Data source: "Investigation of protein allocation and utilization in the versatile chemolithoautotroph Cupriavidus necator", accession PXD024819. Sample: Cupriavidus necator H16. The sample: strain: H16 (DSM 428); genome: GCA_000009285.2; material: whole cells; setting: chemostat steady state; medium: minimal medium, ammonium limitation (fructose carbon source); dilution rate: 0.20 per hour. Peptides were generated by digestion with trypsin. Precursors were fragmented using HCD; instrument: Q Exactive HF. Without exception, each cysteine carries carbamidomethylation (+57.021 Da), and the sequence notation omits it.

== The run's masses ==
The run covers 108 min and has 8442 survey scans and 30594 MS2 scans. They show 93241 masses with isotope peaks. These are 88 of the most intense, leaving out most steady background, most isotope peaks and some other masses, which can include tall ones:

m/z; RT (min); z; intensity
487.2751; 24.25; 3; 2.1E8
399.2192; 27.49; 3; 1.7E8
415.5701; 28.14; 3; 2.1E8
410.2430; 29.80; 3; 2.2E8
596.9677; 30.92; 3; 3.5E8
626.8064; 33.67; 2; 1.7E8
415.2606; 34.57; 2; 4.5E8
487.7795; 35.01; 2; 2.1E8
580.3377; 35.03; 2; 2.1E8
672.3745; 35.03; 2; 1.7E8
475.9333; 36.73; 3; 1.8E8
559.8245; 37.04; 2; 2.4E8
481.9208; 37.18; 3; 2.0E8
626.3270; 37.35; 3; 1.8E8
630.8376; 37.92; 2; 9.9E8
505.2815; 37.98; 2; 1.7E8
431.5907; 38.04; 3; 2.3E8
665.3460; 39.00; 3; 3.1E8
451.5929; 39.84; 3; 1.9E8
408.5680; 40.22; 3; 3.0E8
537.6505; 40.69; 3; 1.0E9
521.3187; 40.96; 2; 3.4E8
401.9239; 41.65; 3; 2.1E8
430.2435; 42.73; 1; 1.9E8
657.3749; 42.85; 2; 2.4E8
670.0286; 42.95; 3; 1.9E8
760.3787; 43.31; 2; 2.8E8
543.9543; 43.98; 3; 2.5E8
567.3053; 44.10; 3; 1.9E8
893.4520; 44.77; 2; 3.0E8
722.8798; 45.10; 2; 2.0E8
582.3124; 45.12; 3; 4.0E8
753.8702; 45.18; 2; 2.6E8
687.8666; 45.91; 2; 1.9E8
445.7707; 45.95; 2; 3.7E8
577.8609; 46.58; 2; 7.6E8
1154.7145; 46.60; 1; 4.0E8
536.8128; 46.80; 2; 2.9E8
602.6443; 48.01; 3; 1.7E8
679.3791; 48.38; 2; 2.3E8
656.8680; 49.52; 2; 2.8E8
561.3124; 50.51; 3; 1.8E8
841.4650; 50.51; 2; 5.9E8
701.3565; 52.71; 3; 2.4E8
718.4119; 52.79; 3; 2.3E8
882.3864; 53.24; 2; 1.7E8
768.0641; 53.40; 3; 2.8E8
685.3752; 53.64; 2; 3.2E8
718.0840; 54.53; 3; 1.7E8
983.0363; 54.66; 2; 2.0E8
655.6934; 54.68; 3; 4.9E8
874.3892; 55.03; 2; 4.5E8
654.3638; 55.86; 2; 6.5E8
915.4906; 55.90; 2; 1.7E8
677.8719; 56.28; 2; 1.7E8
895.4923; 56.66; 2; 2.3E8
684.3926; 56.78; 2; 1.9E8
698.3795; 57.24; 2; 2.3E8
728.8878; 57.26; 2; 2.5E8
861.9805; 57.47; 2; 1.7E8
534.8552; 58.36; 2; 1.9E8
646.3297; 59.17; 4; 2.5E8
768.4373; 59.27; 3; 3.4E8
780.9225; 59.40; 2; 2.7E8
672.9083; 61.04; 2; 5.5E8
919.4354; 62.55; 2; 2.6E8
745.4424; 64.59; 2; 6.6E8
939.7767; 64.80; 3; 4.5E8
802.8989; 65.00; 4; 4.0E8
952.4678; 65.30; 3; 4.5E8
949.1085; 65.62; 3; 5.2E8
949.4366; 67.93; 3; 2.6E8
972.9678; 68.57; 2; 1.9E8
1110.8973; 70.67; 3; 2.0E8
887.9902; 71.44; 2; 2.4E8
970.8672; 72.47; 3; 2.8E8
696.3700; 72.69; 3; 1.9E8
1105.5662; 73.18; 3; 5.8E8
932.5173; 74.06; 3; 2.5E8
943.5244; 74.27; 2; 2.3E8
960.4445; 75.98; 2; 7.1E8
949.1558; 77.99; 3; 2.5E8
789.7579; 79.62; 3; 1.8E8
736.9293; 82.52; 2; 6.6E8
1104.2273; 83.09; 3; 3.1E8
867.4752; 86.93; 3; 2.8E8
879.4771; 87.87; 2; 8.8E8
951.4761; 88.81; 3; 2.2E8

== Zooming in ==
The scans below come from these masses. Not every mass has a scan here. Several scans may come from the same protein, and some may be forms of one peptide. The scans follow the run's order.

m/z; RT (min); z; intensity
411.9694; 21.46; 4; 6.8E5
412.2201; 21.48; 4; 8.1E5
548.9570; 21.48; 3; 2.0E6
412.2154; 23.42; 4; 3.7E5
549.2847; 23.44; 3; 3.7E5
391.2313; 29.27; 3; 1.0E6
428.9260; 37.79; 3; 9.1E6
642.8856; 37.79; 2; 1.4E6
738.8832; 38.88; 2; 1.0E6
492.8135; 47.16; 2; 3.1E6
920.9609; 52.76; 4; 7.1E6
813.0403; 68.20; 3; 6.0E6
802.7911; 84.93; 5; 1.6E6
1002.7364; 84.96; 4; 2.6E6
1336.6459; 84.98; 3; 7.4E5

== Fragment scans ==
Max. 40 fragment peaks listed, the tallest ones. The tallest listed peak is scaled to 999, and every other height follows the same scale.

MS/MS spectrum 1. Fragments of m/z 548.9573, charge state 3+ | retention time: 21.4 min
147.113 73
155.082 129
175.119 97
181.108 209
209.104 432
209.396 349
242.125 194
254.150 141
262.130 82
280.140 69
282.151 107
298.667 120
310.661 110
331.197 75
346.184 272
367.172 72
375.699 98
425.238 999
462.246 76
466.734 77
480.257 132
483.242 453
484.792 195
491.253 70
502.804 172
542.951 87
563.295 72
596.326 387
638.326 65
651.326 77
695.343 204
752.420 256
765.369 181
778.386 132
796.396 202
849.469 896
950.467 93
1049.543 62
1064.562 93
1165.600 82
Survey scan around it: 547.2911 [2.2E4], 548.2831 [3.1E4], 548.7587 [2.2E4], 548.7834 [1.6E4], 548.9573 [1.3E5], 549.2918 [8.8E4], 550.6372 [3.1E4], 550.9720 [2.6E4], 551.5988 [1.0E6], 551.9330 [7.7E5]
What each peak is: 175.119 y1 +R | 346.184 y3 +GN | 483.242 y4 +H | 242.125 y4^2 | 596.326 y5 +L | 298.667 y5^2 | 752.420 y7 +GV | 849.469 y8 +P | 425.238 y8^2 | 1064.562 y11 +GGT | 1165.600 y12 +T | 209.104 b2 +HA | 280.140 b3 +A | 367.172 b4 +S | 480.257 b5 +L | 638.326 b7 +TG | 695.343 b8 +G | 796.396 b9 +T | 950.467 b11 +PG | 1049.543 b12 +V | 262.130 b3-H2O | 462.246 b5-H2O | 563.295 b6-H2O | 282.151 b6-H2O^2 | 310.661 b7-H2O^2 | 778.386 b9-H2O | 466.734 b11-H2O^2 | 181.108 a2 | 542.951 precursor-H2O^3 | 155.082 internal-PG | 254.150 internal-PGV
Proposed peptide: HAASLTGGTPGVLHGNR
Posterior probability: 0.99

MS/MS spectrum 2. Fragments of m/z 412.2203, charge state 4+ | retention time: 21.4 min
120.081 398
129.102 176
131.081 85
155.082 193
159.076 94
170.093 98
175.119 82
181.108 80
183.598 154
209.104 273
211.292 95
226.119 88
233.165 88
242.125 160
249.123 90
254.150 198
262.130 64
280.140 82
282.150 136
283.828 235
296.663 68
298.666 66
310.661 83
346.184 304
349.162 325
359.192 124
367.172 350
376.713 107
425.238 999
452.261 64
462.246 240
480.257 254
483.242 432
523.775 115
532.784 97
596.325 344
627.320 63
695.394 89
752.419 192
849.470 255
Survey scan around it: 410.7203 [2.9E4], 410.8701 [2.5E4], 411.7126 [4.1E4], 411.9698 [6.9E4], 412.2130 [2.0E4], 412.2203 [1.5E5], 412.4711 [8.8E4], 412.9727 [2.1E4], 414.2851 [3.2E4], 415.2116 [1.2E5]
What each peak is: 175.119 y1 +R | 346.184 y3 +GN | 483.242 y4 +H | 242.125 y4^2 | 596.325 y5 +L | 298.666 y5^2 | 695.394 y6 +V | 752.419 y7 +G | 376.713 y7^2 | 849.470 y8 +P | 425.238 y8^2 | 283.828 y8^3 | 532.784 y11^2 +GGT | 209.104 b2 +HA | 280.140 b3 +A | 367.172 b4 +S | 480.257 b5 +L | 523.775 y11-H2O^2 | 262.130 b3-H2O | 349.162 b4-H2O | 462.246 b5-H2O | 282.150 b6-H2O^2 | 310.661 b7-H2O^2 | 181.108 a2 | 452.261 a5 | 131.081 internal-AS-CO | 155.082 internal-PG | 159.076 internal-AS | 254.150 internal-PGV | 359.192 internal-SLTG
Proposed peptide: HAASLTGGTPGVLHGNR isolated at M+1
Posterior probability: 0.99

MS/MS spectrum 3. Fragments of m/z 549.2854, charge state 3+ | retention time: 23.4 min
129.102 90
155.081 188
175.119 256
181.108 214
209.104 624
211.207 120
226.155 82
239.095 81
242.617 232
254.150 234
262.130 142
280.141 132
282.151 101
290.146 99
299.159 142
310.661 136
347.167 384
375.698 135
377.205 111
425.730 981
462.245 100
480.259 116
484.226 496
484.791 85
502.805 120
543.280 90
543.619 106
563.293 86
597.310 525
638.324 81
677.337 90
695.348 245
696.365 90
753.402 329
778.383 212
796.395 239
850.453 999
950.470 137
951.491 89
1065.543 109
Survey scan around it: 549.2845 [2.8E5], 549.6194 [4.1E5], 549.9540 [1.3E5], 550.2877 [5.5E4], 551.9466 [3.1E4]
Against scan 1, the neutral mass is about 0.98 Da heavier. Shared peaks include scan 1's b2, b3, b5, b7, b8, b9, b11 and y1. Moved by the same mass, divided by the ion's charge: scan 1's y3 to 347.167, y4 to 484.226, y4^2 to 242.617, y5 to 597.310, y5^2 to 299.159.
What each peak is: 175.119 y1 +R | 290.146 y2 +N[Deamidated] | 347.167 y3 +G | 484.226 y4 +H | 242.617 y4^2 | 597.310 y5 +L | 299.159 y5^2 | 753.402 y7 +GV | 377.205 y7^2 | 850.453 y8 +P | 425.730 y8^2 | 1065.543 y11 +GGT | 209.104 b2 +HA | 280.141 b3 +A | 480.259 b5 +SL | 638.324 b7 +TG | 695.348 b8 +G | 796.395 b9 +T | 950.470 b11 +PG | 262.130 b3-H2O | 462.245 b5-H2O | 563.293 b6-H2O | 282.151 b6-H2O^2 | 310.661 b7-H2O^2 | 677.337 b8-H2O | 778.383 b9-H2O | 181.108 a2 | 543.280 precursor-H2O^3 | 155.081 internal-PG | 254.150 internal-PGV | 543.619 precursor-H2O^3 isotope
Proposed peptide: HAASLTGGTPGVLHGN[Deamidated]R
Posterior probability: 0.98

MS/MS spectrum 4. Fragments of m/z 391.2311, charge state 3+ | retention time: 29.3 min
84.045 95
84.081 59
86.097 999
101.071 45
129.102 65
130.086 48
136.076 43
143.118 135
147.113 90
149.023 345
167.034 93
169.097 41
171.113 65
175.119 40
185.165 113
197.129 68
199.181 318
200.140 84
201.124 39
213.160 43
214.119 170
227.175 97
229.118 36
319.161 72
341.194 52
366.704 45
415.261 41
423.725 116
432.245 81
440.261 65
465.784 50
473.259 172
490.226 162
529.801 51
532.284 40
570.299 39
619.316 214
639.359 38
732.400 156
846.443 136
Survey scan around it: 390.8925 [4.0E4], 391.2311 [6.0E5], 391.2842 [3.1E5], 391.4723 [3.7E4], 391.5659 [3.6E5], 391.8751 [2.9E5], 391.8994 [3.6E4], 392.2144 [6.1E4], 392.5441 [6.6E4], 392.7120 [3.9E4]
What each peak is: 147.113 y1 +K | 319.161 y3 +GD | 532.284 y5 +GR | 619.316 y6 +S | 732.400 y7 +L | 366.704 y7^2 | 846.443 y8 +N | 423.725 y8^2 | 473.259 y9^2 +V | 529.801 y10^2 +L | 227.175 b2 +LL | 129.102 y1-H2O | 130.086 y1-NH3 | 199.181 a2 | 185.165 internal-LV-CO | 201.124 internal-LS | 213.160 internal-LV | 214.119 internal-VN | 84.081 immonium K-NH3 | 86.097 immonium L/I
Proposed peptide: LLVNLSGRGDK
Posterior probability: 0.99

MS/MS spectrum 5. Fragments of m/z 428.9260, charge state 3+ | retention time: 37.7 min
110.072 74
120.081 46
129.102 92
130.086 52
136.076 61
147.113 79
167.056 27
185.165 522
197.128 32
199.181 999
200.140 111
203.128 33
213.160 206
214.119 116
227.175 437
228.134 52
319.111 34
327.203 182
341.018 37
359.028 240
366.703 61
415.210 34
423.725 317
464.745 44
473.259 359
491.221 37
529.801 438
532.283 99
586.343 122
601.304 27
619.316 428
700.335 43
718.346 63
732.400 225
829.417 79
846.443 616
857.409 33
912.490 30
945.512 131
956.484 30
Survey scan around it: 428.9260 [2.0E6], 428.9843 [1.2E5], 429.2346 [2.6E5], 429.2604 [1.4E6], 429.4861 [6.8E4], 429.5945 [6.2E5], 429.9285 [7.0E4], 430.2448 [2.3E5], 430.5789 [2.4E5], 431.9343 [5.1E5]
Against scan 4, the neutral mass is about 113.08 Da heavier. Recurring here: that scan's y5, y6, y7, y7^2, y8, y8^2, y9^2 and y10^2.
What each peak is: 147.113 y1 +K | 532.283 y5 | 619.316 y6 +S | 732.400 y7 +L | 366.703 y7^2 | 846.443 y8 +N | 423.725 y8^2 | 945.512 y9 +V | 473.259 y9^2 | 529.801 y10^2 +L | 586.343 y11^2 +L | 227.175 b2 +LL | 129.102 y1-H2O | 130.086 y1-NH3 | 601.304 y6-H2O | 829.417 y8-NH3 | 415.210 y8-NH3^2 | 464.745 y9-NH3^2 | 199.181 a2 | 185.165 internal-LV-CO | 200.140 internal-NL-CO | 213.160 internal-LV | 214.119 internal-VN | 228.134 internal-NL | 327.203 internal-LVN
Proposed peptide: LLLVNLSGRGDK
Posterior probability: 0.99

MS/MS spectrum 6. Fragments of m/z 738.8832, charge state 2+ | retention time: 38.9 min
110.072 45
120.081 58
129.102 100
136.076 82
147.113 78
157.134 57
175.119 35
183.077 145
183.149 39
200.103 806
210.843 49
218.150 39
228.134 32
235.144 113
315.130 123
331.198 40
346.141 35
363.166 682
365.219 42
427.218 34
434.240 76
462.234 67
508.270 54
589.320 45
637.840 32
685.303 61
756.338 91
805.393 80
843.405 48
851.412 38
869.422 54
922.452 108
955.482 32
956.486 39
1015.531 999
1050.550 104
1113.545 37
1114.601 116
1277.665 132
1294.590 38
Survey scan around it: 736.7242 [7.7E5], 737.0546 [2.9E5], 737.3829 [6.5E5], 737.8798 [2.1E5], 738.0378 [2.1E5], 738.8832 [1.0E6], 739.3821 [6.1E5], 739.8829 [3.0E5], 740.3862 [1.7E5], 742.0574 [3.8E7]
What each peak is: 147.113 y1 +K | 589.320 y5 | 805.393 y7 +TD | 1015.531 y9 +PI | 508.270 y9^2 | 1114.601 y10 +V | 1277.665 y11 +Y | 200.103 b2 +AQ | 363.166 b3 +Y | 462.234 b4 +V | 129.102 y1-H2O | 183.077 b2-NH3 | 346.141 b3-NH3 | 434.240 a4 | 427.218 internal-PITD | 685.303 internal-PITDEE | 136.076 immonium Y
Proposed peptide: AQYVPITDEEALK
Posterior probability: 0.99

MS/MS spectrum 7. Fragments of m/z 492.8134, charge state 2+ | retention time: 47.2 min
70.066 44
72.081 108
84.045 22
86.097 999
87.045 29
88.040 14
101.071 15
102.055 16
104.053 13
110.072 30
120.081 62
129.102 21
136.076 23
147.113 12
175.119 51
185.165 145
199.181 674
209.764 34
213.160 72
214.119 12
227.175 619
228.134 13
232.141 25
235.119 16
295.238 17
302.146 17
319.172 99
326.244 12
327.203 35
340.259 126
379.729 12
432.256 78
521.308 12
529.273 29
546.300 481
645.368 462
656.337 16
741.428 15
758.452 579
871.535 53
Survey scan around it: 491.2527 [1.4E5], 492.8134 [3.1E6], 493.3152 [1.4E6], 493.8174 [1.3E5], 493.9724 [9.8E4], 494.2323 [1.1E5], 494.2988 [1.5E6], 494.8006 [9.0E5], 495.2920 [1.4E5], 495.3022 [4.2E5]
Compared with scan 5, this peptide measures about 300.14 Da lighter. Recurring here: that scan's b2. Moved by the same mass: that scan's y5 to 232.141 (y2 here), y6 to 319.172 (y3 here), y7 to 432.256 (y4 here), y8 to 546.300 (y5 here), y9 to 645.368 (y6 here).
What each peak is: 175.119 y1 +R | 232.141 y2 +G | 319.172 y3 +S | 432.256 y4 +L | 546.300 y5 +N | 645.368 y6 +V | 758.452 y7 +L | 379.729 y7^2 | 871.535 y8 +L | 227.175 b2 +LL | 340.259 b3 +L | 302.146 y3-NH3 | 529.273 y5-NH3 | 741.428 y7-NH3 | 199.181 a2 | 185.165 internal-LV-CO | 213.160 internal-LV | 214.119 internal-VN | 228.134 internal-NL | 326.244 internal-LLV | 327.203 internal-LVN | 72.081 immonium V | 86.097 immonium L/I
Proposed peptide: LLLVNLSGR
Posterior probability: 0.99

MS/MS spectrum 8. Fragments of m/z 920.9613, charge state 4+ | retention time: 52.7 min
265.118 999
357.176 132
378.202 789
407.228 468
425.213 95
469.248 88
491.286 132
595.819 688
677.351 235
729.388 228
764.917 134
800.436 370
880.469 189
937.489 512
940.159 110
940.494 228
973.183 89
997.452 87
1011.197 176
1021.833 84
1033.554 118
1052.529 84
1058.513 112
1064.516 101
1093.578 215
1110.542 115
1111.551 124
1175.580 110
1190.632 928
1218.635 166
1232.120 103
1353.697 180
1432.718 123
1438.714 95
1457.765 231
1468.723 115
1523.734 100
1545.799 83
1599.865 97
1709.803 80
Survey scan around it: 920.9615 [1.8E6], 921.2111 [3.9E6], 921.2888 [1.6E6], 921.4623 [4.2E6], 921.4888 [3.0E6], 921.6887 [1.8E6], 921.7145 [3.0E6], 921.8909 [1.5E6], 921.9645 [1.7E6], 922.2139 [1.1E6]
What each peak is: 880.469 y7 | 937.489 y8 +G | 469.248 y8^2 | 1093.578 y10 +GV | 1190.632 y11 +P | 595.819 y11^2 | 1353.697 y12 +Y | 677.351 y12^2 | 1468.723 y13 +D | 1175.580 y22^2 | 1232.120 y23^2 +I | 1438.714 y27^2 | 265.118 b2 +TY | 378.202 b3 +L | 491.286 b4 +L | 357.176 internal-LQD | 425.213 internal-THSV
Proposed peptide: TYLLQDAN[Deamidated]GQIIETHSVSAGLDYPGVGPEHAWLK
Posterior probability: 0.80

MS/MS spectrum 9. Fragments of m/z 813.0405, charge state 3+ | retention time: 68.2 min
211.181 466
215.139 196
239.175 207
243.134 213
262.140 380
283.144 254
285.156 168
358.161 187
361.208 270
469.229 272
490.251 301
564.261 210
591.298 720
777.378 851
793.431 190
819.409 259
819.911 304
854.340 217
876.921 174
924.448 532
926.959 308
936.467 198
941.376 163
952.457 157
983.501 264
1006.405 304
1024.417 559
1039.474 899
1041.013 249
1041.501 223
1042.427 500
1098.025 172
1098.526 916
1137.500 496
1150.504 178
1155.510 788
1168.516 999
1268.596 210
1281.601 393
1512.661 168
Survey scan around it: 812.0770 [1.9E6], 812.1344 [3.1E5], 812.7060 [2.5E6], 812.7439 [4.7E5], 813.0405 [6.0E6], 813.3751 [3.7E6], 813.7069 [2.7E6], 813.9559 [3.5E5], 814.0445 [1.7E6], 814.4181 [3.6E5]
What each peak is: 262.140 y2 +DK | 361.208 y3 +V | 490.251 y4 +E | 591.298 y5 +T | 777.378 y6 +W | 924.448 y7 +F | 1039.474 y8 +D | 1168.516 y9 +E | 1281.601 y10 +L | 854.340 b7 | 941.376 b8 +S | 1042.427 b9 +T | 1155.510 b10 +L | 1268.596 b11 +L | 1512.661 b13 +ED | 1150.504 y9-H2O | 1024.417 b9-H2O | 1137.500 b10-H2O | 283.144 a2 | 215.139 internal-TL | 243.134 internal-LE | 358.161 internal-LED
Proposed peptide: FYGYHDASTLLEDFWTEVDK isolated at M+1
Posterior probability: 0.99

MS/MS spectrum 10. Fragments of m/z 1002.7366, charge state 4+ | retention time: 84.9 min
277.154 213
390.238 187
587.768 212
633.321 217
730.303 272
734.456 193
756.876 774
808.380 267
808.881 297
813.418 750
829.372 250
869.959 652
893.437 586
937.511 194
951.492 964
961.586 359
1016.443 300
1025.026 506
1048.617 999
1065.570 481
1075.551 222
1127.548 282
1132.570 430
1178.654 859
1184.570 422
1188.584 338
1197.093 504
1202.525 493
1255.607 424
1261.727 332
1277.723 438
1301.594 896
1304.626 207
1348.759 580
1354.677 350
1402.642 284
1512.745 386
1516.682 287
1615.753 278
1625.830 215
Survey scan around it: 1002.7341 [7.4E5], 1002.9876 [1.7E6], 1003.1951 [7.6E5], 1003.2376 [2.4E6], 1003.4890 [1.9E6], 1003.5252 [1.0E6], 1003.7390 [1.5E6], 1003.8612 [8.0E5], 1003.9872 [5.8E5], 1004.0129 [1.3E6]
What each peak is: 633.321 y5 | 893.437 y7 +PY | 1127.548 y9 +PH | 1184.570 y10 +G | 1255.607 y11 +A | 1354.677 y12 +V | 1512.745 y14 +GT | 756.876 y14^2 | 1625.830 y15 +I | 813.418 y15^2 | 869.959 y16^2 +I | 951.492 y17^2 +Y | 1025.026 y18^2 +F | 1075.551 y19^2 +T | 1132.570 y20^2 +N | 1197.093 y21^2 +E | 1016.443 b9 | 1202.525 b10 +W | 1301.594 b11 +V | 1402.642 b12 +T | 1516.682 b13 +N | 1615.753 b14 +V | 808.380 b14^2 | 1188.584 y21-NH3^2 | 277.154 internal-YI | 390.238 internal-YII | 808.881 b14^2 isotope
Proposed peptide: DALNEAMRDWVTNVENTFYIIGTVAGPHPYPMMVR
Posterior probability: 0.99

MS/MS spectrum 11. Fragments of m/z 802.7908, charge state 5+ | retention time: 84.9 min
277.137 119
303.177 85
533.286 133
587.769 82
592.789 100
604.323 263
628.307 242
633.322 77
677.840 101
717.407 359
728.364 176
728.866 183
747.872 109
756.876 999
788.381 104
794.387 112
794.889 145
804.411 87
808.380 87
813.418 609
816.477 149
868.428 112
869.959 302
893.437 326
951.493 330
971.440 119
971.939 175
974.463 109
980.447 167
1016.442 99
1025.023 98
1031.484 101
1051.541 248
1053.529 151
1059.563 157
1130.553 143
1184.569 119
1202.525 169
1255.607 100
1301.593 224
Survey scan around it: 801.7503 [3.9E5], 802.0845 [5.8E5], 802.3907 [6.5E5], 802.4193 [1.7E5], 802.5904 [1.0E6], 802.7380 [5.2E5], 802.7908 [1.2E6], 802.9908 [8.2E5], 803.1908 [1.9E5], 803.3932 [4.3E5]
What each peak is: 633.322 y5 | 893.437 y7 +PY | 1184.569 y10 +GPH | 592.789 y10^2 | 1255.607 y11 +A | 628.307 y11^2 | 677.840 y12^2 +V | 728.364 y13^2 +T | 756.876 y14^2 +G | 813.418 y15^2 +I | 869.959 y16^2 +I | 951.493 y17^2 +Y | 1025.023 y18^2 +F | 1016.442 b9 | 1202.525 b10 +W | 1301.593 b11 +V | 808.380 b14^2 +TNV | 980.447 b17^2 +ENT | 747.872 y14-H2O^2 | 804.411 y15-H2O^2 | 971.440 b17-H2O^2 | 971.939 b17-NH3^2 | 728.866 y13^2 isotope
Proposed peptide: DALNEAMRDWVTNVENTFYIIGTVAGPHPYPMMVR isolated at M+2
Posterior probability: 0.90

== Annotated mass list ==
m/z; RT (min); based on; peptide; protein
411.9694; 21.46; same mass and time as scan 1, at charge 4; HAASLTGGTPGVLHGNR; trpB
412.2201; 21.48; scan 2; HAASLTGGTPGVLHGNR isolated at M+1; trpB
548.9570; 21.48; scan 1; HAASLTGGTPGVLHGNR; trpB
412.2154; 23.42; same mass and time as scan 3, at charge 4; HAASLTGGTPGVLHGN[Deamidated]R; trpB
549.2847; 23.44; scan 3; HAASLTGGTPGVLHGN[Deamidated]R; trpB
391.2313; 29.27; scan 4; LLVNLSGRGDK; trpB
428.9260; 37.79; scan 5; LLLVNLSGRGDK; trpB
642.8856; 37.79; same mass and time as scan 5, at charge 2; LLLVNLSGRGDK; trpB
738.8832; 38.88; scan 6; AQYVPITDEEALK; trpB
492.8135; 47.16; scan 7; LLLVNLSGR; trpB
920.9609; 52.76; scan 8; TYLLQDAN[Deamidated]GQIIETHSVSAGLDYPGVGPEHAWLK (uncertain); trpB, if the peptide is right
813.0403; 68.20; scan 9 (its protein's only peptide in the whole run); FYGYHDASTLLEDFWTEVDK isolated at M+1; Uncharacterized protein (A0AAE6DJI9) (rests on one peptide)
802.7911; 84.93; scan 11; DALNEAMRDWVTNVENTFYIIGTVAGPHPYPMMVR isolated at M+2; trpB
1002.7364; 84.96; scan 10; DALNEAMRDWVTNVENTFYIIGTVAGPHPYPMMVR; trpB
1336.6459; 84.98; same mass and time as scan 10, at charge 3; DALNEAMRDWVTNVENTFYIIGTVAGPHPYPMMVR; trpB

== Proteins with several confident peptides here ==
- Scans 1, 2, 3, 4, 5, 6, 7, 10 and 11: 6 peptides of Tryptophan synthase beta chain (trpB, Q0K8H5). These scans cover residues 171-205, 270-286, 325-337 and 373-384 of its 397 residues. Scan 8 may belong here too.